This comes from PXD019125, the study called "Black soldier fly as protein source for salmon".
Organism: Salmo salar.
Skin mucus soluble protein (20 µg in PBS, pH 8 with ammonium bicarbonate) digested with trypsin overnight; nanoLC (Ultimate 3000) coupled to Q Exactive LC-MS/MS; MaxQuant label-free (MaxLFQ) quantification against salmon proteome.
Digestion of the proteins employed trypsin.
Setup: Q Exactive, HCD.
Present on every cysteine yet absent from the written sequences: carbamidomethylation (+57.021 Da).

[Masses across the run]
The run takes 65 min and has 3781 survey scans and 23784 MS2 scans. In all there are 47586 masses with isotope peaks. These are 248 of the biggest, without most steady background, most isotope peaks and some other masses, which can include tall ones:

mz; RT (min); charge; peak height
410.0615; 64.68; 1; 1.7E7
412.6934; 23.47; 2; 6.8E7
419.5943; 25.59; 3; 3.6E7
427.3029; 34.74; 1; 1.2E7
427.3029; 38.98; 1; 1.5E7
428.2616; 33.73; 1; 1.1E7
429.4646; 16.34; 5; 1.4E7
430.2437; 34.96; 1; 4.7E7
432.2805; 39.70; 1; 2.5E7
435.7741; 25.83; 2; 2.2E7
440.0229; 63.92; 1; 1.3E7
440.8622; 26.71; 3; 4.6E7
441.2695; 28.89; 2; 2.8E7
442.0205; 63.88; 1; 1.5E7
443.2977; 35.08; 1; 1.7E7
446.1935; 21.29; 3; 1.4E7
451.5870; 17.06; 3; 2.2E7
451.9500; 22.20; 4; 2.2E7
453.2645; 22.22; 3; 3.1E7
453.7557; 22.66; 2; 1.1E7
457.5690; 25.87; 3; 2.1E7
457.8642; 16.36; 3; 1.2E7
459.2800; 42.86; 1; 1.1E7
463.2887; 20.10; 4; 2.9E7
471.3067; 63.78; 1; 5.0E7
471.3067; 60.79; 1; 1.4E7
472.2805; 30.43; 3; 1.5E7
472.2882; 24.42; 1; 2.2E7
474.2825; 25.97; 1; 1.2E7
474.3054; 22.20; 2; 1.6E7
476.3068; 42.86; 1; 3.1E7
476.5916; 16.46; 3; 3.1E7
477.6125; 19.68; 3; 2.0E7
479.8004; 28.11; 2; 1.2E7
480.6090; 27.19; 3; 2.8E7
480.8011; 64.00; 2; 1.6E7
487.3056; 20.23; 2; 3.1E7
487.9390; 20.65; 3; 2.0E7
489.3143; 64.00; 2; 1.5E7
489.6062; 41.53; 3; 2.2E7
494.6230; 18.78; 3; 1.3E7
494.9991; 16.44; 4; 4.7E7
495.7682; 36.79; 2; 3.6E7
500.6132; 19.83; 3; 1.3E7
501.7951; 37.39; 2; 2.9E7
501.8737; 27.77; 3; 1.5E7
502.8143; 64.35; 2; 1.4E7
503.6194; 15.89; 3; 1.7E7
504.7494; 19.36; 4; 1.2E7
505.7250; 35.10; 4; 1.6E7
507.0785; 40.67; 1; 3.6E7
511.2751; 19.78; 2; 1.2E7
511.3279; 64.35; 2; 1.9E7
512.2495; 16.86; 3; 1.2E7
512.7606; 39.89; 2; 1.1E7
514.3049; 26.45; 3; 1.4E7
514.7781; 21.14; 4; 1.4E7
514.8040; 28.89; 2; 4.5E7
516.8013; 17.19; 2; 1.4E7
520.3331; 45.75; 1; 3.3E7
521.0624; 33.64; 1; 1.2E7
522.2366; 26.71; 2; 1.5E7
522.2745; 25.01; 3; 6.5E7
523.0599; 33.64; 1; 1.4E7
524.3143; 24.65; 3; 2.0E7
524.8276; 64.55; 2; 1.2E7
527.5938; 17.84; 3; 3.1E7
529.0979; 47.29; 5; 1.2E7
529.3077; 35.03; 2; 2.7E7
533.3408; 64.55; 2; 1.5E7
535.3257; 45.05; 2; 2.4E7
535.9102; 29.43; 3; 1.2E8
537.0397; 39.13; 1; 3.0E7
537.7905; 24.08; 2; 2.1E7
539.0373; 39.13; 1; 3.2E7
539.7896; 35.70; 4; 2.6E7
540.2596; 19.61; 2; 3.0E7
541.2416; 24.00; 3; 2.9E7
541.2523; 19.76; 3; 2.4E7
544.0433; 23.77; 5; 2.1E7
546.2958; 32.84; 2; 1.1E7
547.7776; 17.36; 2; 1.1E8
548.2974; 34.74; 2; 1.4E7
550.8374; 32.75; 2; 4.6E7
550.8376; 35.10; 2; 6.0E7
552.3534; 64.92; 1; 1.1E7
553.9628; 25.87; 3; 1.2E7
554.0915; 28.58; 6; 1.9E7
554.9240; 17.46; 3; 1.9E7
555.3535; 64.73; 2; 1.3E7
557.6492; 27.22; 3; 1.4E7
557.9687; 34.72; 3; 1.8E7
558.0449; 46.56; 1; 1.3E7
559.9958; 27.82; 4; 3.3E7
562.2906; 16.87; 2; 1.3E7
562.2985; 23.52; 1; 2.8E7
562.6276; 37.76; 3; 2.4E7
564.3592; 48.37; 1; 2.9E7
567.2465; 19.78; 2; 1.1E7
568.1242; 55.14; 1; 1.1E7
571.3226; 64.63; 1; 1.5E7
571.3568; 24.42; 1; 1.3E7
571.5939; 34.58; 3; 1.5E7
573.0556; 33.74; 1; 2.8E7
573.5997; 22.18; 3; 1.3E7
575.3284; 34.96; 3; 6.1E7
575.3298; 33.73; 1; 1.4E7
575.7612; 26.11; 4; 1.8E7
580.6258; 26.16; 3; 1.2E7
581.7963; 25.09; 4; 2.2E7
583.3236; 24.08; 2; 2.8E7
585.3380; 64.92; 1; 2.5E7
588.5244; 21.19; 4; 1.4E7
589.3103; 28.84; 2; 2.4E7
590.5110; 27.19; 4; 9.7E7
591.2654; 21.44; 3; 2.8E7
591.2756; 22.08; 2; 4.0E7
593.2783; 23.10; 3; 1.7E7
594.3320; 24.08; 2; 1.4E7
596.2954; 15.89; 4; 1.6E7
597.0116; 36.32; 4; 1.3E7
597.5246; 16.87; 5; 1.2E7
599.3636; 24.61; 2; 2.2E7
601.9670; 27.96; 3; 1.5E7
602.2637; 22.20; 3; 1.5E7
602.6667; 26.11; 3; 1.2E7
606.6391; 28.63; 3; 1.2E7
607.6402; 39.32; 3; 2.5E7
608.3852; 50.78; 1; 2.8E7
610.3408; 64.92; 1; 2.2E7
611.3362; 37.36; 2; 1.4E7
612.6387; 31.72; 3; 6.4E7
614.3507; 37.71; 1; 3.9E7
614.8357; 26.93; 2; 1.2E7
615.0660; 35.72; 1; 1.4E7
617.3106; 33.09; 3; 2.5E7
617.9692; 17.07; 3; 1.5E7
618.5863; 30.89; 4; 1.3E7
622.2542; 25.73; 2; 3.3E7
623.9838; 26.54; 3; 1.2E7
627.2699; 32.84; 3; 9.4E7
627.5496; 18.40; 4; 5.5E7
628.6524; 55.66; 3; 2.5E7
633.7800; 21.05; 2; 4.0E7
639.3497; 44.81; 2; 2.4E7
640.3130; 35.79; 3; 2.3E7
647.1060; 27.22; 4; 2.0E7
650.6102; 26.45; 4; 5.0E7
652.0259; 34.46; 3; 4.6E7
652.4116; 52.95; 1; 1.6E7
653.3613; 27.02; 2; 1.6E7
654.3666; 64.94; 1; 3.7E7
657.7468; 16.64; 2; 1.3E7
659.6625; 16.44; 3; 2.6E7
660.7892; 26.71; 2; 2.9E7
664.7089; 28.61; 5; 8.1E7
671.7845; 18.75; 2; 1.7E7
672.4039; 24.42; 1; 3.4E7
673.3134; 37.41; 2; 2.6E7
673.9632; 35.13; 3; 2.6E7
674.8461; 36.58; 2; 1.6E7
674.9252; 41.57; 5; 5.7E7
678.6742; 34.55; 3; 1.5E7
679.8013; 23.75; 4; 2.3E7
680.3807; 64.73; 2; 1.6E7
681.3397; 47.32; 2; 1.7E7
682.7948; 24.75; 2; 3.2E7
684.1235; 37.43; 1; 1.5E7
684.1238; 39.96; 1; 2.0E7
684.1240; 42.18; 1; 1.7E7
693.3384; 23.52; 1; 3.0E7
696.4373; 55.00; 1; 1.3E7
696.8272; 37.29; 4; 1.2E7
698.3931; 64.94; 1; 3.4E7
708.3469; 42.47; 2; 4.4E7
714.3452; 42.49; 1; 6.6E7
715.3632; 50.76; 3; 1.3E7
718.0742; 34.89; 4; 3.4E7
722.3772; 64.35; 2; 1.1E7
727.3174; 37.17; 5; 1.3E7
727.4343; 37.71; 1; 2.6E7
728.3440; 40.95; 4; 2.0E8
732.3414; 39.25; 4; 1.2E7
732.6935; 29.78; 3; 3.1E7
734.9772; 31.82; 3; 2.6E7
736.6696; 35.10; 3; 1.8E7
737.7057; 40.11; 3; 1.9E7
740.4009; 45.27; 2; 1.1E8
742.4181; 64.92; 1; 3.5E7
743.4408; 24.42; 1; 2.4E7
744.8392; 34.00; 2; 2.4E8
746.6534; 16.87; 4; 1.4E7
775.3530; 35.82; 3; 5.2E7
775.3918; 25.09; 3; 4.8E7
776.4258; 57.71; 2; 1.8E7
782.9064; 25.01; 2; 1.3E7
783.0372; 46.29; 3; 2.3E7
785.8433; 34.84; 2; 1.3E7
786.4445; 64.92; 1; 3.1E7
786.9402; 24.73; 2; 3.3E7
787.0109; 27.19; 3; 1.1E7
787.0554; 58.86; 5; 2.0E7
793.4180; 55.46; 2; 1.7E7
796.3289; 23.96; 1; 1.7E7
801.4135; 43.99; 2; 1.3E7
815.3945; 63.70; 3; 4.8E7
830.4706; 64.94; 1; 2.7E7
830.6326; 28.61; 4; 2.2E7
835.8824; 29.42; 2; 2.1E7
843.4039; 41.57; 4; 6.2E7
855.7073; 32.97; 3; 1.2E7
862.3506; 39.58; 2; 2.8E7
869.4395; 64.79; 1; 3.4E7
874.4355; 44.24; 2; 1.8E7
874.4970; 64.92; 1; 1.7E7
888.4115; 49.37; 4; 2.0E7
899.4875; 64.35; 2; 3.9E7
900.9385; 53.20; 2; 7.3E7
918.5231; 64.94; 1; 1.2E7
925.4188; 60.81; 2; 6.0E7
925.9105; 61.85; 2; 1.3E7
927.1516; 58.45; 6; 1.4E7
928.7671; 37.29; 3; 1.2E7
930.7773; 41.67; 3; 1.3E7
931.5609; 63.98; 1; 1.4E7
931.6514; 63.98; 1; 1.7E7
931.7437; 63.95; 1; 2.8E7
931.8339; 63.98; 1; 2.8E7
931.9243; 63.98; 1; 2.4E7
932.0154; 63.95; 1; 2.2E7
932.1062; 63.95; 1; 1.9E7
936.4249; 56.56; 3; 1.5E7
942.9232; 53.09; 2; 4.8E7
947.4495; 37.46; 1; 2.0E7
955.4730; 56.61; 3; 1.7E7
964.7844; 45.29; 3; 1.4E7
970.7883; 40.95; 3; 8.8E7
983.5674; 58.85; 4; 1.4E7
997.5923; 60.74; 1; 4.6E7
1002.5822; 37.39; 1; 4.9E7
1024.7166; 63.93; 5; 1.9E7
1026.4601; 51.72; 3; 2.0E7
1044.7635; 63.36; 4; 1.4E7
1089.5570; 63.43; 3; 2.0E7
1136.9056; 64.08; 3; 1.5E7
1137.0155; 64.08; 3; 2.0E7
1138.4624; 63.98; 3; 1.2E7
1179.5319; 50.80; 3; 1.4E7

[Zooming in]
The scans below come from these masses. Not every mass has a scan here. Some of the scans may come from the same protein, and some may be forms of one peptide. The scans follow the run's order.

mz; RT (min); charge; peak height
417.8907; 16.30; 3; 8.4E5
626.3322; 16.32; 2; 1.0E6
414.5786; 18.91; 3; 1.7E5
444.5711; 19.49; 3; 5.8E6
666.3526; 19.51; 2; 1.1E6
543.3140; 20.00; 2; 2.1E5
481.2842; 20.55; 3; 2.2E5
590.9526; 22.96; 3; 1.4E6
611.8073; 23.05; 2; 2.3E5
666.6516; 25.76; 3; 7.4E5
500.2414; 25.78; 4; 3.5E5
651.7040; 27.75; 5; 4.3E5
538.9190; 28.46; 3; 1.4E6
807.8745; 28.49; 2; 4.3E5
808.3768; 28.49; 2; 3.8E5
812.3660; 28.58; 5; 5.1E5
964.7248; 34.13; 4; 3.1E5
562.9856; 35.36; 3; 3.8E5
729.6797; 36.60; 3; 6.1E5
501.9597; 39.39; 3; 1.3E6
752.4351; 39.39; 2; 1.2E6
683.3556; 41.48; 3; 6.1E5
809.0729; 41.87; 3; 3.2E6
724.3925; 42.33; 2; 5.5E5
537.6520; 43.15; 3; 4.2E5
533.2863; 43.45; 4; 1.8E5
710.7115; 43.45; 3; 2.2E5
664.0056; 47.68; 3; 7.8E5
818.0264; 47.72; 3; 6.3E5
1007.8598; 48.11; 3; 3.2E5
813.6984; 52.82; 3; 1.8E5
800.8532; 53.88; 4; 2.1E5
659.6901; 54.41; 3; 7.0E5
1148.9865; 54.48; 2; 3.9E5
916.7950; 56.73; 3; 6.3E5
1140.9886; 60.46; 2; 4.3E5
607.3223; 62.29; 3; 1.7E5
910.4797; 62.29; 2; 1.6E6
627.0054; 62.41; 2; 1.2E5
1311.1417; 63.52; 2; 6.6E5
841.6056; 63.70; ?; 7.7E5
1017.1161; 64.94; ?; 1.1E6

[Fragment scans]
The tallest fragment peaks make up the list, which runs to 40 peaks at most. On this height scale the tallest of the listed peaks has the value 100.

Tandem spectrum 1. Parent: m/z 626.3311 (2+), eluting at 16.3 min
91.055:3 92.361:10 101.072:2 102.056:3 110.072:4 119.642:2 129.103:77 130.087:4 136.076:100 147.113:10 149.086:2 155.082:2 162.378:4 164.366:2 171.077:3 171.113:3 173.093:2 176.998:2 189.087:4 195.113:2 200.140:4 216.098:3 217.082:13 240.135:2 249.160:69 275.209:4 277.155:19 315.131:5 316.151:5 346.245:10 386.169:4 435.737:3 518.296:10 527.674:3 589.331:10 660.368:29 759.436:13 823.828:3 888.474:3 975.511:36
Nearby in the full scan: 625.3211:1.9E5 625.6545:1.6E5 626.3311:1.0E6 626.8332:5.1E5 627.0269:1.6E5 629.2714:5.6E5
Proposed sequence: YLSEVAAGDAKK (99%)
From: 14-3-3 protein beta/alpha-2 (LOC106566654, A0A1S3LHE4)
Peak assignments:
91.055 3 ?
92.361 10 ?
101.072 2 ?
102.056 3 E immonium
110.072 4 ?
119.642 2 ?
129.103 77 y1-H2O
130.087 4 y1-NH3
136.076 100 Y immonium
147.113 10 y1
149.086 2 ?
155.082 2 ?
162.378 4 ?
164.366 2 ?
171.077 3 ?
171.113 3 int. VA
173.093 2 ?
176.998 2 ?
189.087 4 int. SE-CO
195.113 2 ?
200.140 4 int. AK
216.098 3 ?
217.082 13 int. SE
240.135 2 ?
249.160 69 a2
275.209 4 y2
277.155 19 b2
315.131 5 int. AAGD
316.151 5 int. SEV
346.245 10 y3
386.169 4 ?
435.737 3 y9-H2O²⁺
518.296 10 y5
527.674 3 ?
589.331 10 y6
660.368 29 y7
759.436 13 y8
823.828 3 ?
888.474 3 y9
975.511 36 y10

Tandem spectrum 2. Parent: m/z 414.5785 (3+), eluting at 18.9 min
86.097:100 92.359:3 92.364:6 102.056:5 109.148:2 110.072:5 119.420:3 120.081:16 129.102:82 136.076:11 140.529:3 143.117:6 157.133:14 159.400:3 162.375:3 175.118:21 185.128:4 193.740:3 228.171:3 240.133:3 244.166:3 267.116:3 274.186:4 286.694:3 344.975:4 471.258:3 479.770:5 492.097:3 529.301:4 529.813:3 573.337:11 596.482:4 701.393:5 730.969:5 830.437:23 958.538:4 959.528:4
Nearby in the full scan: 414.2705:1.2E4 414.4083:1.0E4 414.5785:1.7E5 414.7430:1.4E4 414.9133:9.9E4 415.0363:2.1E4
Proposed sequence: LAVKEQGELVR (99%)
From: Glycine--tRNA ligase (gars1, A0ABM3DJ44)
Peak assignments:
86.097 100 L/I immonium
92.359 3 ?
92.364 6 ?
102.056 5 E immonium
109.148 2 ?
110.072 5 ?
119.420 3 ?
120.081 16 ?
129.102 82 ?
136.076 11 ?
140.529 3 ?
143.117 6 ?
157.133 14 a2
159.400 3 ?
162.375 3 ?
175.118 21 y1
185.128 4 b2
193.740 3 ?
228.171 3 int. VK
240.133 3 ?
244.166 3 ?
267.116 3 ?
274.186 4 y2
286.694 3 ?
344.975 4 ?
471.258 3 y8-NH3²⁺
479.770 5 y8²⁺
492.097 3 ?
529.301 4 y9²⁺
529.813 3 ?
573.337 11 y5
596.482 4 ?
701.393 5 y6
730.969 5 ?
830.437 23 y7
958.538 4 y8
959.528 4 ?

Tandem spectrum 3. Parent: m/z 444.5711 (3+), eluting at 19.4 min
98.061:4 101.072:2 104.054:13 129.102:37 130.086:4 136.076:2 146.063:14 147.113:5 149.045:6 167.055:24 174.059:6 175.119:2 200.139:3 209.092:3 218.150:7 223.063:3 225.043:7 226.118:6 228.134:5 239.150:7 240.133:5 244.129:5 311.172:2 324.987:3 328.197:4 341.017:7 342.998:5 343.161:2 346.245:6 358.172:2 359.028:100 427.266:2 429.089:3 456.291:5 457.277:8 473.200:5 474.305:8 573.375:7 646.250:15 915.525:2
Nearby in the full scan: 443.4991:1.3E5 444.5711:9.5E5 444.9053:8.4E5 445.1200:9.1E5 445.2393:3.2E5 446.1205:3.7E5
Proposed sequence: [Acetyl]-MDKNDLVQKAK (99%)
From: 14-3-3 protein beta/alpha-2 (LOC106566654, A0A1S3LHE4)
Peak assignments:
98.061 4 ?
101.072 2 Q immonium
104.054 13 M immonium
129.102 37 y1-H2O
130.086 4 y1-NH3
136.076 2 ?
146.063 14 a1
147.113 5 y1
149.045 6 ?
167.055 24 ?
174.059 6 b1
175.119 2 ?
200.139 3 y2-H2O
209.092 3 b3²⁺
218.150 7 y2
223.063 3 ?
225.043 7 ?
226.118 6 ?
228.134 5 ?
239.150 7 ?
240.133 5 ?
244.129 5 ?
311.172 2 ?
324.987 3 ?
328.197 4 int. QKA
341.017 7 ?
342.998 5 ?
343.161 2 int. NDL
346.245 6 y3
358.172 2 int. DKN
359.028 100 ?
427.266 2 int. VQKA
429.089 3 ?
456.291 5 y4-H2O
457.277 8 y4-NH3
473.200 5 int. DKND
474.305 8 y4
573.375 7 y5
646.250 15 b5
915.525 2 y8

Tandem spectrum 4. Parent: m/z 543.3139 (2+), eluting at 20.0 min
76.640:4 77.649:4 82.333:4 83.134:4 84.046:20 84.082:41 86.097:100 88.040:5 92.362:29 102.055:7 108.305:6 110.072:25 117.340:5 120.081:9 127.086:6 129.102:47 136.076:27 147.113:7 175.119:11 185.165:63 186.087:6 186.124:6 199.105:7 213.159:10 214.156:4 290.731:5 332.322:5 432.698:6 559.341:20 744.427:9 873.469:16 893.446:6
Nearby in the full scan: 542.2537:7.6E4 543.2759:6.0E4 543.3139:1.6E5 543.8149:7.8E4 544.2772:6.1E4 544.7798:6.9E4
Proposed sequence: VIEGQPTITK (90%)
From: Periostin isoform X1 (LOC106612876, A0A1S3T049)
Peak assignments:
76.640 4 ?
77.649 4 ?
82.333 4 ?
83.134 4 ?
84.046 20 E-H2O immonium
84.082 41 K-NH3 immonium
86.097 100 L/I immonium
88.040 5 ?
92.362 29 ?
102.055 7 E immonium
108.305 6 ?
110.072 25 ?
117.340 5 ?
120.081 9 ?
127.086 6 ?
129.102 47 y1-H2O
136.076 27 ?
147.113 7 y1
175.119 11 ?
185.165 63 a2
186.087 6 int. GQ
186.124 6 ?
199.105 7 int. PT
213.159 10 b2
214.156 4 ?
290.731 5 ?
332.322 5 ?
432.698 6 ?
559.341 20 y5
744.427 9 y7
873.469 16 y8
893.446 6 ?

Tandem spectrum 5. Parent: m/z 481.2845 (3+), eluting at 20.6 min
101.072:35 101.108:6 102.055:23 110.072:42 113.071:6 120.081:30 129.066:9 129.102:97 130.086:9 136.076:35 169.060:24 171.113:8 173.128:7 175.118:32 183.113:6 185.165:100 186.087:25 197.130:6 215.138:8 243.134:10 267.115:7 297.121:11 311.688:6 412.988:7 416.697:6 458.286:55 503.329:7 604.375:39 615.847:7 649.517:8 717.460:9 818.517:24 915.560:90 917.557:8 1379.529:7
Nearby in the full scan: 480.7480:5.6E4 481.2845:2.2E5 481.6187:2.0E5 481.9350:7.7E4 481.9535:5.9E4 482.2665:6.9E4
Proposed sequence: VIEGQPTITKVTR (99%)
From: Periostin isoform X1 (LOC106612876, A0A1S3T049)
Peak assignments:
101.072 35 Q immonium
101.108 6 K immonium
102.055 23 E immonium
110.072 42 ?
113.071 6 ?
120.081 30 ?
129.066 9 ?
129.102 97 ?
130.086 9 ?
136.076 35 ?
169.060 24 ?
171.113 8 ?
173.128 7 ?
175.118 32 y1
183.113 6 ?
185.165 100 a2
186.087 25 int. GQ
197.130 6 ?
215.138 8 int. TI
243.134 10 int. IE
267.115 7 ?
297.121 11 ?
311.688 6 ?
412.988 7 ?
416.697 6 ?
458.286 55 y8²⁺
503.329 7 y4
604.375 39 y5
615.847 7 ?
649.517 8 ?
717.460 9 y6
818.517 24 ?
915.560 90 y8
917.557 8 ?
1379.529 7 ?

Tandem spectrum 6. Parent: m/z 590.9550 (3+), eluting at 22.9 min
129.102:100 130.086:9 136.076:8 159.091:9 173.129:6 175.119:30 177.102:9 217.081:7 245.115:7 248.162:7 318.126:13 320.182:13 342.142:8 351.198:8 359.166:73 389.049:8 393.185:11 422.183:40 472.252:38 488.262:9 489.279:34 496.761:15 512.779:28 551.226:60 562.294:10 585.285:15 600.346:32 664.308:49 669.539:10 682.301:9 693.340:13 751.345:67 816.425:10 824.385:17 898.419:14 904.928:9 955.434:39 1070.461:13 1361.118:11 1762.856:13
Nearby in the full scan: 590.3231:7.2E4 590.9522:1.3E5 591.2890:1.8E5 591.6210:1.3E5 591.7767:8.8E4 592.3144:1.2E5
Proposed sequence: RSDLKTDGFSIESCR (99%)
From: Calpain small subunit 1 (CPNS1, B5X6W1)
Peak assignments:
129.102 100 ?
130.086 9 ?
136.076 8 ?
159.091 9 ?
173.129 6 ?
175.119 30 y1
177.102 9 ?
217.081 7 int. TD
245.115 7 ?
248.162 7 ?
318.126 13 y2-NH3
320.182 13 ?
342.142 8 b3-NH3
351.198 8 b6²⁺
359.166 73 b3
389.049 8 ?
393.185 11 ?
422.183 40 y3
472.252 38 b4
488.262 9 ?
489.279 34 ?
496.761 15 ?
512.779 28 ?
551.226 60 y4
562.294 10 ?
585.285 15 precursor-NH3³⁺
600.346 32 b5
664.308 49 y5
669.539 10 ?
682.301 9 ?
693.340 13 ?
751.345 67 y6
816.425 10 b7
824.385 17 ?
898.419 14 y7
904.928 9 ?
955.434 39 y8
1070.461 13 y9
1361.118 11 ?
1762.856 13 ?

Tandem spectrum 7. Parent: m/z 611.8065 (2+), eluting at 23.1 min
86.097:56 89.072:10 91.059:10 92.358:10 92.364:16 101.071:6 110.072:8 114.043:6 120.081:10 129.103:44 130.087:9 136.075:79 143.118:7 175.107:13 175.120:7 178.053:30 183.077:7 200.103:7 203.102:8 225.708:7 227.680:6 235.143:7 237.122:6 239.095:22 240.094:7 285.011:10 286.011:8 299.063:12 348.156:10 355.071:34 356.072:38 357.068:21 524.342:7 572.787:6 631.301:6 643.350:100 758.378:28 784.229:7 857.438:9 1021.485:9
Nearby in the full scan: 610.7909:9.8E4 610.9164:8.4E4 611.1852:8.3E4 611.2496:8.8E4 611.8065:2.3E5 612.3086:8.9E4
Proposed sequence: TTYVDPVGNTR (99%)
From: ADP-sugar pyrophosphatase (NUDT5, B9ENC1)
Peak assignments:
86.097 56 ?
89.072 10 ?
91.059 10 ?
92.358 10 ?
92.364 16 ?
101.071 6 ?
110.072 8 ?
114.043 6 ?
120.081 10 ?
129.103 44 ?
130.087 9 ?
136.075 79 Y immonium
143.118 7 ?
175.107 13 a2
175.120 7 y1
178.053 30 ?
183.077 7 ?
200.103 7 ?
203.102 8 b2
225.708 7 ?
227.680 6 ?
235.143 7 ?
237.122 6 ?
239.095 22 ?
240.094 7 ?
285.011 10 ?
286.011 8 ?
299.063 12 ?
348.156 10 b3-H2O
355.071 34 ?
356.072 38 ?
357.068 21 ?
524.342 7 ?
572.787 6 ?
631.301 6 ?
643.350 100 y6
758.378 28 y7
784.229 7 ?
857.438 9 y8
1021.485 9 ?

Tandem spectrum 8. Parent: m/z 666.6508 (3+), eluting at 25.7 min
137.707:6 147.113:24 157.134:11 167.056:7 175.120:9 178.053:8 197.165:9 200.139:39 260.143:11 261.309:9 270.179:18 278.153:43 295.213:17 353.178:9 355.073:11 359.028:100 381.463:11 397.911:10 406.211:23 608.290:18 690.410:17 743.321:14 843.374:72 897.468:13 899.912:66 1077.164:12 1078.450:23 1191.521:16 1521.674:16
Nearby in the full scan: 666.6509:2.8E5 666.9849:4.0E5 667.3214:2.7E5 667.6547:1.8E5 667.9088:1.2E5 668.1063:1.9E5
Proposed sequence: AKLAEQAERYDDMAGAMK (90%)
From: 14-3-3 protein beta/alpha-2 (LOC106566654, A0A1S3LHE4)
Peak assignments:
137.707 6 ?
147.113 24 y1
157.134 11 ?
167.056 7 ?
175.120 9 ?
178.053 8 ?
197.165 9 ?
200.139 39 b2
260.143 11 y2-H2O
261.309 9 ?
270.179 18 ?
278.153 43 y2
295.213 17 b3-H2O
353.178 9 ?
355.073 11 ?
359.028 100 ?
381.463 11 ?
397.911 10 ?
406.211 23 y4
608.290 18 y6
690.410 17 ?
743.321 14 y13²⁺
843.374 72 y15²⁺
897.468 13 ?
899.912 66 y16²⁺
1077.164 12 ?
1078.450 23 ?
1191.521 16 ?
1521.674 16 b13

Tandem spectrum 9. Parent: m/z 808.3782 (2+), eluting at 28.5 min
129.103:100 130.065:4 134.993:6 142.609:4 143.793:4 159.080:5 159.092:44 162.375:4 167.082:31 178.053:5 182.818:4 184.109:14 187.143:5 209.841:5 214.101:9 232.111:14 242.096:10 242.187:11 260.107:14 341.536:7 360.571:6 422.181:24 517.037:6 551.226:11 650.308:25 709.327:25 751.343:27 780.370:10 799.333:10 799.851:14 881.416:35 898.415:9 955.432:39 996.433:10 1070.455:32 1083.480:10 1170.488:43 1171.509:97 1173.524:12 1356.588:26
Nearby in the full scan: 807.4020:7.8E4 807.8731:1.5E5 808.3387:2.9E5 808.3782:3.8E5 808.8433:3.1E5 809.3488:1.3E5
Proposed sequence: SDLKTDGFSIESCR isolated at M+1 (99%)
From: Calpain small subunit 1 (CPNS1, B5X6W1)
Peak assignments:
129.103 100 ?
130.065 4 ?
134.993 6 ?
142.609 4 ?
143.793 4 ?
159.080 5 ?
159.092 44 ?
162.375 4 ?
167.082 31 ?
178.053 5 ?
182.818 4 ?
184.109 14 ?
187.143 5 ?
209.841 5 ?
214.101 9 ?
232.111 14 ?
242.096 10 ?
242.187 11 ?
260.107 14 ?
341.536 7 ?
360.571 6 ?
422.181 24 y3
517.037 6 ?
551.226 11 y4
650.308 25 y11²⁺
709.327 25 ?
751.343 27 y6
780.370 10 ?
799.333 10 ?
799.851 14 ?
881.416 35 ?
898.415 9 y7
955.432 39 y8
996.433 10 ?
1070.455 32 y9
1083.480 10 ?
1170.488 43 ?
1171.509 97 y10
1173.524 12 ?
1356.588 26 ?

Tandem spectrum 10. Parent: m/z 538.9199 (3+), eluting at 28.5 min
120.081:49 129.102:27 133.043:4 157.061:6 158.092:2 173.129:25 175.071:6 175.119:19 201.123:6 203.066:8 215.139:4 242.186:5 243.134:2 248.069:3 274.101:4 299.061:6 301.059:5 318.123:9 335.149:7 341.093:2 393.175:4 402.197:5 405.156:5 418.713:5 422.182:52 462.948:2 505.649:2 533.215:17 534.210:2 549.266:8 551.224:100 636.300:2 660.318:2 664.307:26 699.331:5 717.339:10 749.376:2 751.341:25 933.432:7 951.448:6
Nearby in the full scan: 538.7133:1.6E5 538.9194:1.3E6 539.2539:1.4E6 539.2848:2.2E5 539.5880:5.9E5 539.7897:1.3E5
Against scan 6, this peptide measures about 156.11 Da lighter. Shared peaks include scan 6's y1, y3, y4, y5 and y6. Shifted by that mass: scan 6's b3 to 203.066 (b2 here), b7 to 660.318 (b6 here).
Proposed sequence: SDLKTDGFSIESCR (99%)
From: Calpain small subunit 1 (CPNS1, B5X6W1)
Peak assignments:
120.081 49 F immonium
129.102 27 ?
133.043 4 C(cam) immonium
157.061 6 ?
158.092 2 y1-NH3
173.129 25 int. SI-CO
175.071 6 a2
175.119 19 y1
201.123 6 int. SI
203.066 8 b2
215.139 4 int. IE-CO
242.186 5 int. LK
243.134 2 int. IE
248.069 3 int. SC
274.101 4 int. TDG
299.061 6 ?
301.059 5 ?
318.123 9 y2-NH3
335.149 7 y2
341.093 2 ?
393.175 4 ?
402.197 5 int. KTDG
405.156 5 y3-NH3
418.713 5 ?
422.182 52 y3
462.948 2 ?
505.649 2 ?
533.215 17 y4-H2O
534.210 2 ?
549.266 8 ?
551.224 100 y4
636.300 2 ?
660.318 2 b6
664.307 26 y5
699.331 5 b7-H2O
717.339 10 b7
749.376 2 ?
751.341 25 y6
933.432 7 b9-H2O
951.448 6 b9

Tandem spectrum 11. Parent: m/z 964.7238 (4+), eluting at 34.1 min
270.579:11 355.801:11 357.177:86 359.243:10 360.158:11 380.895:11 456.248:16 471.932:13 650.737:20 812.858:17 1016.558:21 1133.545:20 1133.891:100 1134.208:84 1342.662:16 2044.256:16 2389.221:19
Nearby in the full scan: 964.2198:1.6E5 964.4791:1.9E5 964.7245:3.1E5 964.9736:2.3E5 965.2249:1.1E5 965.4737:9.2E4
Proposed sequence: no confident match

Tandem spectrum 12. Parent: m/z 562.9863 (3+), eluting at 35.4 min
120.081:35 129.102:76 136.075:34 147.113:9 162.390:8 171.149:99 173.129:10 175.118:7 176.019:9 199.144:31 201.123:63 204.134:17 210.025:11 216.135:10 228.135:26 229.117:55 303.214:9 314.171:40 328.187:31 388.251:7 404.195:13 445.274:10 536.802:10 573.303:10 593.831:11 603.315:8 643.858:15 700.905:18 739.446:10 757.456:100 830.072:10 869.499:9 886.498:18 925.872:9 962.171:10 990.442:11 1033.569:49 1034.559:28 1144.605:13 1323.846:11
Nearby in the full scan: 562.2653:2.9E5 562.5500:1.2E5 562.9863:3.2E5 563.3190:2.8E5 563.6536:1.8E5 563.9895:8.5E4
Proposed sequence: VVDIVQFEPSKGAIGK (99%)
From: Glycine--tRNA ligase (gars1, A0ABM3DJ44)
Peak assignments:
120.081 35 F immonium
129.102 76 y1-H2O
136.075 34 ?
147.113 9 y1
162.390 8 ?
171.149 99 a2
173.129 10 ?
175.118 7 ?
176.019 9 ?
199.144 31 b2
201.123 63 int. DI-CO
204.134 17 y2
210.025 11 ?
216.135 10 int. SK
228.135 26 int. VQ
229.117 55 int. DI
303.214 9 ?
314.171 40 b3
328.187 31 int. VDI
388.251 7 y4
404.195 13 ?
445.274 10 y5
536.802 10 ?
573.303 10 ?
593.831 11 ?
603.315 8 ?
643.858 15 ?
700.905 18 ?
739.446 10 y8-H2O
757.456 100 y8
830.072 10 ?
869.499 9 ?
886.498 18 y9
925.872 9 ?
962.171 10 ?
990.442 11 ?
1033.569 49 y10
1034.559 28 ?
1144.605 13 y11-NH3
1323.846 11 ?

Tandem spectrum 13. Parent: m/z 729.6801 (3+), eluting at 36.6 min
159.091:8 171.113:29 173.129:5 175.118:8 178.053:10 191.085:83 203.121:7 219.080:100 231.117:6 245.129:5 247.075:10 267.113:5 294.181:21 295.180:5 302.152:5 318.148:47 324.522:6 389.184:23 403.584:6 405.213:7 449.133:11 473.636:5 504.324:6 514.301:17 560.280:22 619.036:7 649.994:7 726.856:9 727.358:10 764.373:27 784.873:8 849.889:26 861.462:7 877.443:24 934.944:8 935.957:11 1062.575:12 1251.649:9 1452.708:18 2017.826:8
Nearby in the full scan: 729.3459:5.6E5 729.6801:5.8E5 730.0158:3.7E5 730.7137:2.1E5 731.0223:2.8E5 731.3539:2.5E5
Proposed sequence: SMVAVMDSDSTGKLGFHEFK isolated at M+1 (99%)
From: Calpain small subunit 1 (CPNS1, B5X6W1)
Peak assignments:
159.091 8 ?
171.113 29 int. VA
173.129 5 ?
175.118 8 ?
178.053 10 ?
191.085 83 a2
203.121 7 int. MV-CO
219.080 100 b2
231.117 6 int. MV
245.129 5 ?
247.075 10 int. MD
267.113 5 ?
294.181 21 y2
295.180 5 ?
302.152 5 int. MVA
318.148 47 b3
324.522 6 ?
389.184 23 b4
403.584 6 ?
405.213 7 y3-H2O
449.133 11 int. MDSD
473.636 5 ?
504.324 6 ?
514.301 17 ?
560.280 22 y4
619.036 7 ?
649.994 7 ?
726.856 9 y13²⁺
727.358 10 y13²⁺+i
764.373 27 y6
784.873 8 ?
849.889 26 y15²⁺
861.462 7 ?
877.443 24 y7
934.944 8 y17²⁺
935.957 11 ?
1062.575 12 y9
1251.649 9 ?
1452.708 18 y13
2017.826 8 ?

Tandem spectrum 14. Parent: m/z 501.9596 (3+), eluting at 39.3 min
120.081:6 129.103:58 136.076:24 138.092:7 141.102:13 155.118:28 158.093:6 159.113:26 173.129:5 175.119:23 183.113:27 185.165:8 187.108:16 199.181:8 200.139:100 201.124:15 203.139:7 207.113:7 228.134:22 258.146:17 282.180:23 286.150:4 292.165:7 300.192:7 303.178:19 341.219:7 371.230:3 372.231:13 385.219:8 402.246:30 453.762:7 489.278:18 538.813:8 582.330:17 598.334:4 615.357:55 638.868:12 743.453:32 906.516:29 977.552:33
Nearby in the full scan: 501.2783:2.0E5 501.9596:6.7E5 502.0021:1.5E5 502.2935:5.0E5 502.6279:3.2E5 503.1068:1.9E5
Proposed sequence: NLLSVAYKNVVGAR (99%)
From: 14-3-3 protein beta/alpha-2 (LOC106566654, A0A1S3LHE4)
Peak assignments:
120.081 6 ?
129.103 58 ?
136.076 24 Y immonium
138.092 7 ?
141.102 13 ?
155.118 28 ?
158.093 6 y1-NH3
159.113 26 int. SV-CO
173.129 5 int. LS-CO
175.119 23 y1
183.113 27 int. LS-H2O
185.165 8 ?
187.108 16 int. SV
199.181 8 ?
200.139 100 a2
201.124 15 int. LS
203.139 7 ?
207.113 7 ?
228.134 22 b2
258.146 17 int. SVA
282.180 23 int. LSV-H2O
286.150 4 y3-NH3
292.165 7 int. YK
300.192 7 int. LSV
303.178 19 y3
341.219 7 b3
371.230 3 int. LSVA
372.231 13 y7²⁺
385.219 8 y4-NH3
402.246 30 y4
453.762 7 y8²⁺
489.278 18 y9²⁺
538.813 8 y10²⁺
582.330 17 y11²⁺
598.334 4 y6-NH3
615.357 55 y6
638.868 12 y12²⁺
743.453 32 y7
906.516 29 y8
977.552 33 y9

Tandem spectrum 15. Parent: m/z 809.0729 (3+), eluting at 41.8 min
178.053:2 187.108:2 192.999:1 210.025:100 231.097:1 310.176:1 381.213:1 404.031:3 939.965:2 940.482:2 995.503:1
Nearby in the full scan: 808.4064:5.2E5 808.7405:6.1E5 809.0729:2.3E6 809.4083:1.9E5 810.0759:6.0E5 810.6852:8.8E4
Proposed sequence: SVTEQGGELSNEERNLLSVAYK isolated at M+2 (50%); another sequence or form (50%)
From: 14-3-3 protein beta/alpha-2 (LOC106566654, A0A1S3LHE4), if the peptide is right
Peak assignments:
178.053 2 ?
187.108 2 b2
192.999 1 ?
210.025 100 ?
231.097 1 ?
310.176 1 y2
381.213 1 y3
404.031 3 ?
939.965 2 y17²⁺
940.482 2 ?
995.503 1 y18-NH3²⁺

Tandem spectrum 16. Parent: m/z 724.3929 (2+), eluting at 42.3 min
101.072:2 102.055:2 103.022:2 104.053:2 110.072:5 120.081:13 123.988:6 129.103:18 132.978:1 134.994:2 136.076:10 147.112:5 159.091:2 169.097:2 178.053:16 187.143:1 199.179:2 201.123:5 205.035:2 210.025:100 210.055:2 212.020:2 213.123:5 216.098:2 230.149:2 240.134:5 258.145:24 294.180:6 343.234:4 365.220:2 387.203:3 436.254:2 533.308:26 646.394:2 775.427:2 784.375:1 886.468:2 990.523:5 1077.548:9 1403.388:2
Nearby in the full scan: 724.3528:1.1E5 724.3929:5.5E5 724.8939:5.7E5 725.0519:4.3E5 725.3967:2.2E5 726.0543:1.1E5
Proposed sequence: SGLISSQELPAAFK (99%)
From: Calpain small subunit 1 (CPNS1, B5X6W1)
Peak assignments:
101.072 2 Q immonium
102.055 2 E immonium
103.022 2 ?
104.053 2 ?
110.072 5 ?
120.081 13 F immonium
123.988 6 ?
129.103 18 y1-H2O
132.978 1 ?
134.994 2 ?
136.076 10 ?
147.112 5 y1
159.091 2 ?
169.097 2 ?
178.053 16 ?
187.143 1 ?
199.179 2 ?
201.123 5 ?
205.035 2 ?
210.025 100 ?
210.055 2 ?
212.020 2 ?
213.123 5 ?
216.098 2 ?
230.149 2 a3
240.134 5 b3-H2O
258.145 24 b3
294.180 6 y2
343.234 4 ?
365.220 2 y3
387.203 3 int. PAAF
436.254 2 y4
533.308 26 y5
646.394 2 y6
775.427 2 y7
784.375 1 b8-H2O
886.468 2 y8-NH3
990.523 5 y9
1077.548 9 y10
1403.388 2 ?

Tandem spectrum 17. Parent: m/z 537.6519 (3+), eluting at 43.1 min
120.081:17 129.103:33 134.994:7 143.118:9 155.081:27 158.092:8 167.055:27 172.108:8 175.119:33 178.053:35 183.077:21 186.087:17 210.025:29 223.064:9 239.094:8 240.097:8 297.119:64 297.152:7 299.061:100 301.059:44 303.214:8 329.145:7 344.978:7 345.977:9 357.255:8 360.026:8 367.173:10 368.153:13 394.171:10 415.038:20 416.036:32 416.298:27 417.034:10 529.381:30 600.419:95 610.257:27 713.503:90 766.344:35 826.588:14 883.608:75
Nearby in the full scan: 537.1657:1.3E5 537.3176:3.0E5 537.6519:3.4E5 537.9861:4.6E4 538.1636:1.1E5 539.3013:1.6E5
Proposed sequence: QANAADGVGIIALLKR isolated at M+1 (99%)
From: ADP-sugar pyrophosphatase (NUDT5, B9ENC1)
Peak assignments:
120.081 17 ?
129.103 33 ?
134.994 7 ?
143.118 9 ?
155.081 27 ?
158.092 8 y1-NH3
167.055 27 ?
172.108 8 a2
175.119 33 y1
178.053 35 ?
183.077 21 b2-NH3
186.087 17 int. AN
210.025 29 ?
223.064 9 ?
239.094 8 ?
240.097 8 ?
297.119 64 b3-NH3
297.152 7 ?
299.061 100 ?
301.059 44 ?
303.214 8 y2
329.145 7 int. DGVG
344.978 7 ?
345.977 9 ?
357.255 8 y6²⁺
360.026 8 ?
367.173 10 b4-H2O
368.153 13 b4-NH3
394.171 10 ?
415.038 20 ?
416.036 32 ?
416.298 27 y3
417.034 10 ?
529.381 30 y4
600.419 95 y5
610.257 27 b7-H2O
713.503 90 y6
766.344 35 b9-H2O
826.588 14 y7
883.608 75 y8

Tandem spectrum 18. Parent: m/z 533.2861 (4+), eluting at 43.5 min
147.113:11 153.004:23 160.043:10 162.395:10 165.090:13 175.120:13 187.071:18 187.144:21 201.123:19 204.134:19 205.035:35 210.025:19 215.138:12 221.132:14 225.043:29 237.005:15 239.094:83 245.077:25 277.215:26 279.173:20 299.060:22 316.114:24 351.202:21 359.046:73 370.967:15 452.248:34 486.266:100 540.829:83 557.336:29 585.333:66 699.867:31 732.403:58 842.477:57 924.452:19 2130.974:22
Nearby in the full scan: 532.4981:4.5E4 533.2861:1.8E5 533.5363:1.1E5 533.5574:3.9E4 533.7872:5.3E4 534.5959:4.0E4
Proposed sequence: TIRDVFADELQYKVTFGK (99%)
From: Tissue factor (f3a, A0A1S3NBI6)
Peak assignments:
147.113 11 y1
153.004 23 ?
160.043 10 ?
162.395 10 ?
165.090 13 ?
175.120 13 ?
187.071 18 ?
187.144 21 a2
201.123 19 ?
204.134 19 y2
205.035 35 ?
210.025 19 ?
215.138 12 b2
221.132 14 ?
225.043 29 ?
237.005 15 ?
239.094 83 ?
245.077 25 ?
277.215 26 ?
279.173 20 ?
299.060 22 ?
316.114 24 int. ADE
351.202 21 y3
359.046 73 ?
370.967 15 ?
452.248 34 y4
486.266 100 b4
540.829 83 ?
557.336 29 a5
585.333 66 b5
699.867 31 y12²⁺
732.403 58 b6
842.477 57 y7
924.452 19 ?
2130.974 22 ?

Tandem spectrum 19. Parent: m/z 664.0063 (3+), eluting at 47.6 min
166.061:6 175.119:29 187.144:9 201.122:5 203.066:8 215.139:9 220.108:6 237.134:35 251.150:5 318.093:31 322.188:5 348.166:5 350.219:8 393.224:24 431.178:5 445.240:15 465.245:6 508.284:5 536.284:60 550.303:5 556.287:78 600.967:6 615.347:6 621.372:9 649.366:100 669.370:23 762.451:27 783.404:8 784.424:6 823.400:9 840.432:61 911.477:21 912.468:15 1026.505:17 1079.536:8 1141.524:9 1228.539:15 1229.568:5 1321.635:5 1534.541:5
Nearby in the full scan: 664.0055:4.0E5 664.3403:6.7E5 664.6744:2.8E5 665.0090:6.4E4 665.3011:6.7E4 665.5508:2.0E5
Proposed sequence: VHLDAILSDDAGNIYAFR (75%); another sequence or form (25%)
Peak assignments:
166.061 6 ?
175.119 29 y1
187.144 9 ?
201.122 5 int. LS
203.066 8 int. SD
215.139 9 ?
220.108 6 ?
237.134 35 b2
251.150 5 int. HL
318.093 31 int. SDD
322.188 5 y2
348.166 5 ?
350.219 8 b3
393.224 24 y3
431.178 5 int. LSDD
445.240 15 ?
465.245 6 b4
508.284 5 a5
536.284 60 b5
550.303 5 ?
556.287 78 y4
600.967 6 ?
615.347 6 ?
621.372 9 a6
649.366 100 b6
669.370 23 y5
762.451 27 b7
783.404 8 y6
784.424 6 ?
823.400 9 y7-NH3
840.432 61 y7
911.477 21 y8
912.468 15 ?
1026.505 17 y9
1079.536 8 b10
1141.524 9 y10
1228.539 15 ?
1229.568 5 ?
1321.635 5 b13
1534.541 5 ?

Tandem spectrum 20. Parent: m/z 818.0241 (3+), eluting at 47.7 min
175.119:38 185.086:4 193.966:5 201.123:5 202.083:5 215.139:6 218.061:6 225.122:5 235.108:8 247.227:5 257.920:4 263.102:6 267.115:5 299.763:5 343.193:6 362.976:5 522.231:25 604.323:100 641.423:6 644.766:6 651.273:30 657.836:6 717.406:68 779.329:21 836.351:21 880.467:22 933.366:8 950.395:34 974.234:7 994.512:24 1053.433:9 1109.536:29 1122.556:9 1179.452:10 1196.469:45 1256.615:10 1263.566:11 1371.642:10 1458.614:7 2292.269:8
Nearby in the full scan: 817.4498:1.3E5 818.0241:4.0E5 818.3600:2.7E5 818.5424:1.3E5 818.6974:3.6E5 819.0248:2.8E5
Proposed sequence: RYSDEQGNMDFDNYIGCLVR (99%)
From: Calpain small subunit 1 (CPNS1, B5X6W1)
Peak assignments:
175.119 38 y1
185.086 4 ?
193.966 5 ?
201.123 5 ?
202.083 5 ?
215.139 6 ?
218.061 6 int. GC
225.122 5 ?
235.108 8 int. DF-CO
247.227 5 ?
257.920 4 ?
263.102 6 int. DF
267.115 5 ?
299.763 5 ?
343.193 6 ?
362.976 5 ?
522.231 25 b4
604.323 100 y5
641.423 6 ?
644.766 6 ?
651.273 30 b5
657.836 6 ?
717.406 68 y6
779.329 21 b6
836.351 21 b7
880.467 22 y7
933.366 8 b8-NH3
950.395 34 b8
974.234 7 ?
994.512 24 y8
1053.433 9 ?
1109.536 29 y9
1122.556 9 ?
1179.452 10 ?
1196.469 45 b10
1256.615 10 y10
1263.566 11 ?
1371.642 10 y11
1458.614 7 ?
2292.269 8 ?

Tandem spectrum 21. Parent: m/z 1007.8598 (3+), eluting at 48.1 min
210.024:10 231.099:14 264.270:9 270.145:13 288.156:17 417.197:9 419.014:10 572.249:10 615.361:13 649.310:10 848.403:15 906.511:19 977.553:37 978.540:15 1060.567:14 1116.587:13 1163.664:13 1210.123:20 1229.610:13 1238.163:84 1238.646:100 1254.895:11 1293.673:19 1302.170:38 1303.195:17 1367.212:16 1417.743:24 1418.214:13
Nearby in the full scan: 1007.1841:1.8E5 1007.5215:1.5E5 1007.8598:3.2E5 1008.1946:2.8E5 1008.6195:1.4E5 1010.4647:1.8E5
Proposed sequence: SVTEQGGELSNEERNLLSVAYKNVVGAR isolated at M+2 (45%); SVTEQGGELSNEERN[Deamidated]LLSVAYKNVVGAR isolated at M+1 (25%); SVTEQGGELSN[Deamidated]EERNLLSVAYKNVVGAR isolated at M+1 (15%)
Deamidation and a 13C precursor both add about 1 Da.
From: 14-3-3 protein beta/alpha-2 (LOC106566654, A0A1S3LHE4)
Peak assignments, assuming the first:
210.024 10 ?
231.099 14 int. TE
264.270 9 ?
270.145 13 b3-H2O
288.156 17 b3
417.197 9 b4
419.014 10 ?
572.249 10 ?
615.361 13 y6
649.310 10 ?
848.403 15 ?
906.511 19 y8
977.553 37 y9
978.540 15 ?
1060.567 14 ?
1116.587 13 y20²⁺
1163.664 13 y11
1210.123 20 ?
1229.610 13 ?
1238.163 84 y23²⁺
1238.646 100 ?
1254.895 11 ?
1293.673 19 y24-NH3²⁺
1302.170 38 y24²⁺
1303.195 17 ?
1367.212 16 ?
1417.743 24 ?
1418.214 13 ?

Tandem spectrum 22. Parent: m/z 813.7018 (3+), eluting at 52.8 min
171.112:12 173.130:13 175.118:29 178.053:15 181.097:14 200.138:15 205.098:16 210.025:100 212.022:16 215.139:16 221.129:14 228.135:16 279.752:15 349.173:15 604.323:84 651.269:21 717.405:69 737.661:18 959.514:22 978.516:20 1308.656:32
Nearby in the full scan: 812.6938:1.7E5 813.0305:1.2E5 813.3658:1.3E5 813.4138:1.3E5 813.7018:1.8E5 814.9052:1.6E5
Proposed sequence: RYSDEQGNMDFDNFIGCLVR isolated at M+3 (90%)
From: a variant or close relative of Calpain small subunit 1 (CPNS1, B5X6W1)
Peak assignments:
171.112 12 ?
173.130 13 ?
175.118 29 y1
178.053 15 ?
181.097 14 ?
200.138 15 ?
205.098 16 ?
210.025 100 ?
212.022 16 ?
215.139 16 ?
221.129 14 ?
228.135 16 ?
279.752 15 ?
349.173 15 ?
604.323 84 y5
651.269 21 b5
717.405 69 y6
737.661 18 ?
959.514 22 ?
978.516 20 y8
1308.656 32 ?

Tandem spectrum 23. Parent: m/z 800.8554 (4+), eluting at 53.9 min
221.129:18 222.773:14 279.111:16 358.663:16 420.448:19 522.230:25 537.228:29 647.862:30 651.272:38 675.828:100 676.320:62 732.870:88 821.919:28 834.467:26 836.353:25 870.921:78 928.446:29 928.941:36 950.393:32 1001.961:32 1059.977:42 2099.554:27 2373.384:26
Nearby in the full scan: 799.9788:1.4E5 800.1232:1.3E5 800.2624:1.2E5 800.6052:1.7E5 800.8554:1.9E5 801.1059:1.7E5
Proposed sequence: RYSDEQGNMDFDNYIGCLVRLDAMCR isolated at M+2 (90%)
From: Calpain small subunit 1 (CPNS1, B5X6W1)
Peak assignments:
221.129 18 ?
222.773 14 ?
279.111 16 ?
358.663 16 ?
420.448 19 ?
522.230 25 b4
537.228 29 y4
647.862 30 ?
651.272 38 b5
675.828 100 y11²⁺
676.320 62 ?
732.870 88 ?
821.919 28 ?
834.467 26 ?
836.353 25 b7
870.921 78 y14²⁺
928.446 29 y15²⁺
928.941 36 y15²⁺+i
950.393 32 b8
1001.961 32 y16²⁺
1059.977 42 ?
2099.554 27 ?
2373.384 26 ?

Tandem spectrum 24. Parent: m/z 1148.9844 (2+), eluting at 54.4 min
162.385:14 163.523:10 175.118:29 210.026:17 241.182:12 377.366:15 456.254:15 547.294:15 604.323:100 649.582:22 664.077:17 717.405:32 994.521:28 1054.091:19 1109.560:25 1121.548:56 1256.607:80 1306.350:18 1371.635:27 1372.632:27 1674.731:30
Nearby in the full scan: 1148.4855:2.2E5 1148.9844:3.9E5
Proposed sequence: YSDEQGNMDFDNYIGCLVR isolated at M+1 (70%); YSDEQGN[Deamidated]MDFDNYIGCLVR (15%)
Deamidation and a 13C precursor both add about 1 Da.
From: Calpain small subunit 1 (CPNS1, B5X6W1)
Peak assignments, assuming the first:
162.385 14 ?
163.523 10 ?
175.118 29 y1
210.026 17 ?
241.182 12 ?
377.366 15 ?
456.254 15 ?
547.294 15 y4
604.323 100 y5
649.582 22 ?
664.077 17 ?
717.405 32 y6
994.521 28 y8
1054.091 19 ?
1109.560 25 ?
1121.548 56 ?
1256.607 80 y10
1306.350 18 ?
1371.635 27 y11
1372.632 27 y11+i
1674.731 30 ?

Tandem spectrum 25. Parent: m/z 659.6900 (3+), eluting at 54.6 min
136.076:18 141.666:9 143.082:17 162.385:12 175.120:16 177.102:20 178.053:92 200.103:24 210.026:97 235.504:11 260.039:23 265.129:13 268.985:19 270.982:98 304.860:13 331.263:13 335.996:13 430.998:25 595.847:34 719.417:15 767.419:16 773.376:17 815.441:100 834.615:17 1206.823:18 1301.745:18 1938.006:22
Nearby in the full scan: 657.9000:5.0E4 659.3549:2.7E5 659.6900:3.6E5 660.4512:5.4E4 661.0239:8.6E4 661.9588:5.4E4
Proposed sequence: AAGFPLNDQLFQLMVRR isolated at M+1 (90%)
From: Calpain small subunit 1 (CPNS1, B5X6W1)
Peak assignments:
136.076 18 ?
141.666 9 ?
143.082 17 b2
162.385 12 ?
175.120 16 y1
177.102 20 ?
178.053 92 ?
200.103 24 b3
210.026 97 ?
235.504 11 ?
260.039 23 ?
265.129 13 ?
268.985 19 ?
270.982 98 ?
304.860 13 ?
331.263 13 ?
335.996 13 ?
430.998 25 ?
595.847 34 y9²⁺
719.417 15 ?
767.419 16 ?
773.376 17 ?
815.441 100 y13²⁺
834.615 17 ?
1206.823 18 ?
1301.745 18 ?
1938.006 22 ?

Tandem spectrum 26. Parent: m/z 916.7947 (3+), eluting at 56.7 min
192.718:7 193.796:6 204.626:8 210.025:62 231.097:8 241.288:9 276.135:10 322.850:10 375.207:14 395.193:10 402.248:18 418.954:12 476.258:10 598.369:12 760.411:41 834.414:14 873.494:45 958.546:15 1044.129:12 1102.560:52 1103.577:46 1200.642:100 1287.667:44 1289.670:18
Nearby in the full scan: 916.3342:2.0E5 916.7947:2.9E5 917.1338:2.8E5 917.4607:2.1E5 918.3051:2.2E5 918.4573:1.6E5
Proposed sequence: KVFQQLAGDDMEVSPTELMNILNR (90%)
From: Calpain small subunit 1 (CPNS1, B5X6W1)
Peak assignments:
192.718 7 ?
193.796 6 ?
204.626 8 ?
210.025 62 ?
231.097 8 int. TE
241.288 9 ?
276.135 10 int. FQ
322.850 10 ?
375.207 14 ?
395.193 10 ?
402.248 18 y3
418.954 12 ?
476.258 10 ?
598.369 12 ?
760.411 41 y6
834.414 14 ?
873.494 45 y7
958.546 15 ?
1044.129 12 ?
1102.560 52 b10
1103.577 46 y9
1200.642 100 y10
1287.667 44 y11
1289.670 18 ?

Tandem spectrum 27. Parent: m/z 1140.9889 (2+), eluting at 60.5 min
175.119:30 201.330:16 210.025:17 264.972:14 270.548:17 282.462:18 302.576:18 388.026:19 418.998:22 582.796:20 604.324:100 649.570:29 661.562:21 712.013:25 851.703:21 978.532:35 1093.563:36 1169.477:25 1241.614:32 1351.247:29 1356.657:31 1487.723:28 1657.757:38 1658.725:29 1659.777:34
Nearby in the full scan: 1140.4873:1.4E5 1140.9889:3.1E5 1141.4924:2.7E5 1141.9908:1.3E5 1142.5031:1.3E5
Proposed sequence: YSDEQGNMDFDNFIGCLVR isolated at M+1 (90%)
From: a variant or close relative of Calpain small subunit 1 (CPNS1, B5X6W1)
Peak assignments:
175.119 30 y1
201.330 16 ?
210.025 17 ?
264.972 14 ?
270.548 17 ?
282.462 18 ?
302.576 18 ?
388.026 19 ?
418.998 22 ?
582.796 20 ?
604.324 100 y5
649.570 29 ?
661.562 21 ?
712.013 25 ?
851.703 21 ?
978.532 35 y8
1093.563 36 y9
1169.477 25 ?
1241.614 32 ?
1351.247 29 ?
1356.657 31 ?
1487.723 28 ?
1657.757 38 y14
1658.725 29 ?
1659.777 34 ?

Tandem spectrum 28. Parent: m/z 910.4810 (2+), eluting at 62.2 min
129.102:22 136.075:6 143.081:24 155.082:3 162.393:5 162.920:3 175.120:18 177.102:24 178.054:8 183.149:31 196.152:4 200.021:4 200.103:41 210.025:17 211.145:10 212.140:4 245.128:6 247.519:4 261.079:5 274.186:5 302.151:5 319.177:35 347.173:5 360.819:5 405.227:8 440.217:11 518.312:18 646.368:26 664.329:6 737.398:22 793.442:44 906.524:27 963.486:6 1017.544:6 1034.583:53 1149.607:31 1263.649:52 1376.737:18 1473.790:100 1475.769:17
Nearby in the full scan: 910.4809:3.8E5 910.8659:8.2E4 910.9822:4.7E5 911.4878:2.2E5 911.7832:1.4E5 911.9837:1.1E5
Proposed sequence: AAGFPLNDQLFQLMVR (99%)
From: Calpain small subunit 1 (CPNS1, B5X6W1)
Peak assignments:
129.102 22 ?
136.075 6 ?
143.081 24 b2
155.082 3 ?
162.393 5 ?
162.920 3 ?
175.120 18 y1
177.102 24 ?
178.054 8 ?
183.149 31 int. PL-CO
196.152 4 ?
200.021 4 ?
200.103 41 b3
210.025 17 ?
211.145 10 int. PL
212.140 4 ?
245.128 6 int. FP
247.519 4 ?
261.079 5 ?
274.186 5 y2
302.151 5 int. GFP
319.177 35 a4
347.173 5 b4
360.819 5 ?
405.227 8 y3
440.217 11 int. PLND
518.312 18 y4
646.368 26 y5
664.329 6 ?
737.398 22 y12²⁺
793.442 44 y6
906.524 27 y7
963.486 6 ?
1017.544 6 ?
1034.583 53 y8
1149.607 31 y9
1263.649 52 y10
1376.737 18 y11
1473.790 100 y12
1475.769 17 ?

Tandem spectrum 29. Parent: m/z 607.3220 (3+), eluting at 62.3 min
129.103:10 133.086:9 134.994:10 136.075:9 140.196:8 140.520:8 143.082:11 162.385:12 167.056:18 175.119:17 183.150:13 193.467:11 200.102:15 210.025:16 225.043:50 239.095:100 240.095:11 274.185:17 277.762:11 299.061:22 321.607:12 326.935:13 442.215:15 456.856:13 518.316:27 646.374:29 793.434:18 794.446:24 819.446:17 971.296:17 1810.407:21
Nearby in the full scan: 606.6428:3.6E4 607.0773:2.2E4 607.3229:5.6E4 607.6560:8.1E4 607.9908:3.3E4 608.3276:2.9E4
Same neutral mass as scan 28, in a different charge state and at about the same time. Recurring here: scan 28's b2, b3, y1, y2, y4, y5 and y6.
Proposed sequence: AAGFPLNDQLFQLMVR (90%)
From: Calpain small subunit 1 (CPNS1, B5X6W1)
Peak assignments:
129.103 10 ?
133.086 9 ?
134.994 10 ?
136.075 9 ?
140.196 8 ?
140.520 8 ?
143.082 11 b2
162.385 12 ?
167.056 18 ?
175.119 17 y1
183.150 13 ?
193.467 11 ?
200.102 15 b3
210.025 16 ?
225.043 50 ?
239.095 100 ?
240.095 11 ?
274.185 17 y2
277.762 11 ?
299.061 22 ?
321.607 12 ?
326.935 13 ?
442.215 15 ?
456.856 13 ?
518.316 27 y4
646.374 29 y5
793.434 18 y6
794.446 24 ?
819.446 17 ?
971.296 17 ?
1810.407 21 ?

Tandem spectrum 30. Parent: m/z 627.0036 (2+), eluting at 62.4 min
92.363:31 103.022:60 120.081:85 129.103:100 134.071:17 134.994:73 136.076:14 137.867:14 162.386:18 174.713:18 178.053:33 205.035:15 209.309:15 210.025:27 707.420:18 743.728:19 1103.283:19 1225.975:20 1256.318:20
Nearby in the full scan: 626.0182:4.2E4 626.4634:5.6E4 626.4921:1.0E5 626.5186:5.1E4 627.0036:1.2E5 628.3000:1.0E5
Proposed sequence: unassigned

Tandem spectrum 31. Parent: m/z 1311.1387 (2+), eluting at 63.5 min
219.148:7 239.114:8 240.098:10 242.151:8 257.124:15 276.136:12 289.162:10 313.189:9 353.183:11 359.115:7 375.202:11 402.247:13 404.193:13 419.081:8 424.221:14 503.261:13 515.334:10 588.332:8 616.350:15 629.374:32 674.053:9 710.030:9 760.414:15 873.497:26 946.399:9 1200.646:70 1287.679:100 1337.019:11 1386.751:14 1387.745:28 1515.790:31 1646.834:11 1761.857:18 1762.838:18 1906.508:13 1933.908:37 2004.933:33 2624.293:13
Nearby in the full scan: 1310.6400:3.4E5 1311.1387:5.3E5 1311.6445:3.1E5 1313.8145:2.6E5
Proposed sequence: VFQQLAGDDMEVSPTELMNILNR isolated at M+1 (99%)
From: Calpain small subunit 1 (CPNS1, B5X6W1)
Peak assignments:
219.148 7 a2
239.114 8 ?
240.098 10 ?
242.151 8 int. QL
257.124 15 int. QQ
276.136 12 int. FQ
289.162 10 y2
313.189 9 int. QLA
353.183 11 ?
359.115 7 ?
375.202 11 b3
402.247 13 y3
404.193 13 int. FQQ
419.081 8 ?
424.221 14 ?
503.261 13 b4
515.334 10 y4
588.332 8 ?
616.350 15 b5
629.374 32 y5
674.053 9 ?
710.030 9 ?
760.414 15 y6
873.497 26 y7
946.399 9 ?
1200.646 70 y10
1287.679 100 y11
1337.019 11 ?
1386.751 14 y12
1387.745 28 y12+i
1515.790 31 y13
1646.834 11 y14
1761.857 18 y15
1762.838 18 ?
1906.508 13 ?
1933.908 37 y17
2004.933 33 y18
2624.293 13 ?

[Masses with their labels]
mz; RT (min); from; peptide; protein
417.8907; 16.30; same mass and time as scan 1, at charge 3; YLSEVAAGDAKK; 14-3-3 protein beta/alpha-2 (A0A1S3LHE4)
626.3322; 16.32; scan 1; YLSEVAAGDAKK; 14-3-3 protein beta/alpha-2 (A0A1S3LHE4)
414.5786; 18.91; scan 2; LAVKEQGELVR; gars1
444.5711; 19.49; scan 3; [Acetyl]-MDKNDLVQKAK; 14-3-3 protein beta/alpha-2 (A0A1S3LHE4)
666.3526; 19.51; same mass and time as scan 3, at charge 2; [Acetyl]-MDKNDLVQKAK; 14-3-3 protein beta/alpha-2 (A0A1S3LHE4)
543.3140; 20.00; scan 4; VIEGQPTITK; Periostin isoform X1 (A0A1S3T049)
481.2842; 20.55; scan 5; VIEGQPTITKVTR; Periostin isoform X1 (A0A1S3T049)
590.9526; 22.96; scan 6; RSDLKTDGFSIESCR; CPNS1
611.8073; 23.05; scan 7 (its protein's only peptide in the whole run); TTYVDPVGNTR; NUDT5 (rests on one peptide)
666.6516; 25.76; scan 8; AKLAEQAERYDDMAGAMK; 14-3-3 protein beta/alpha-2 (A0A1S3LHE4)
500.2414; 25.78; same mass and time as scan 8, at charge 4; AKLAEQAERYDDMAGAMK; 14-3-3 protein beta/alpha-2 (A0A1S3LHE4)
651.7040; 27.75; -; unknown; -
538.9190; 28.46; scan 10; SDLKTDGFSIESCR; CPNS1
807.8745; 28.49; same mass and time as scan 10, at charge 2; SDLKTDGFSIESCR; CPNS1
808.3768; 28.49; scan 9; SDLKTDGFSIESCR isolated at M+1; CPNS1
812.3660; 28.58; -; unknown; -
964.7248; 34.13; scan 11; unknown; -
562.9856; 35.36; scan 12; VVDIVQFEPSKGAIGK; gars1
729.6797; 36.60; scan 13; SMVAVMDSDSTGKLGFHEFK isolated at M+1; CPNS1
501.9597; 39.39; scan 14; NLLSVAYKNVVGAR; 14-3-3 protein beta/alpha-2 (A0A1S3LHE4)
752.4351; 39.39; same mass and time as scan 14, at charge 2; NLLSVAYKNVVGAR; 14-3-3 protein beta/alpha-2 (A0A1S3LHE4)
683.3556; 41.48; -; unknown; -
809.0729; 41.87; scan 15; SVTEQGGELSNEERNLLSVAYK isolated at M+2 (uncertain); 14-3-3 protein beta/alpha-2 (A0A1S3LHE4), if the peptide is right
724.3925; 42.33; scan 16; SGLISSQELPAAFK; CPNS1
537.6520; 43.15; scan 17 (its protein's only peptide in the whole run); QANAADGVGIIALLKR isolated at M+1; NUDT5 (rests on one peptide)
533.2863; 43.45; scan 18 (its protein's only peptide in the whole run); TIRDVFADELQYKVTFGK; f3a (rests on one peptide)
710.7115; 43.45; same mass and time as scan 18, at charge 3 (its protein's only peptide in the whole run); TIRDVFADELQYKVTFGK; f3a (rests on one peptide)
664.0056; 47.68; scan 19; VHLDAILSDDAGNIYAFR (uncertain); -
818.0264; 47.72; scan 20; RYSDEQGNMDFDNYIGCLVR; CPNS1
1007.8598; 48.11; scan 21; SVTEQGGELSNEERNLLSVAYKNVVGAR isolated at M+2 (uncertain); 14-3-3 protein beta/alpha-2 (A0A1S3LHE4)
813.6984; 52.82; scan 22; RYSDEQGNMDFDNFIGCLVR isolated at M+3; a variant or close relative of CPNS1
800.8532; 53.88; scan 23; RYSDEQGNMDFDNYIGCLVRLDAMCR isolated at M+2; CPNS1
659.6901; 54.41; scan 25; AAGFPLNDQLFQLMVRR isolated at M+1; CPNS1
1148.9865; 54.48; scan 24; YSDEQGNMDFDNYIGCLVR isolated at M+1 (uncertain); CPNS1
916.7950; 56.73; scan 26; KVFQQLAGDDMEVSPTELMNILNR; CPNS1
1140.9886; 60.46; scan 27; YSDEQGNMDFDNFIGCLVR isolated at M+1; a variant or close relative of CPNS1
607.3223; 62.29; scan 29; AAGFPLNDQLFQLMVR; CPNS1
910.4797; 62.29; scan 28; AAGFPLNDQLFQLMVR; CPNS1
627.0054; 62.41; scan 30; unknown; -
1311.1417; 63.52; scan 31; VFQQLAGDDMEVSPTELMNILNR isolated at M+1; CPNS1
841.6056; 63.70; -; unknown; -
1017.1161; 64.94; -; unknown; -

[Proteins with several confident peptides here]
- Scans 1, 3, 8, 14 and 21: 5 peptides of 14-3-3 protein beta/alpha-2 (LOC106566654, A0A1S3LHE4). These scans cover residues 1-55 and 128-139 of its 244 residues. Scan 15 may belong here too.
- Scans 2 and 12: 2 peptides of Glycine--tRNA ligase (gars1, A0ABM3DJ44). These scans cover residues 78-88 and 500-515 of its 748 residues.
- Scans 4 and 5: 2 peptides of Periostin isoform X1 (LOC106612876, A0A1S3T049). These scans cover residues 707-719 of its 825 residues.
- Scans 6, 9, 10, 13, 16, 20, 22, 23, 24, 25, 26, 27, 28, 29 and 31: 13 peptides of Calpain small subunit 1 (CPNS1, B5X6W1) or of its close relatives.
- Scans 7 and 17: 2 peptides of ADP-sugar pyrophosphatase (NUDT5, B9ENC1). These scans cover residues 30-40 and 51-66 of its 215 residues.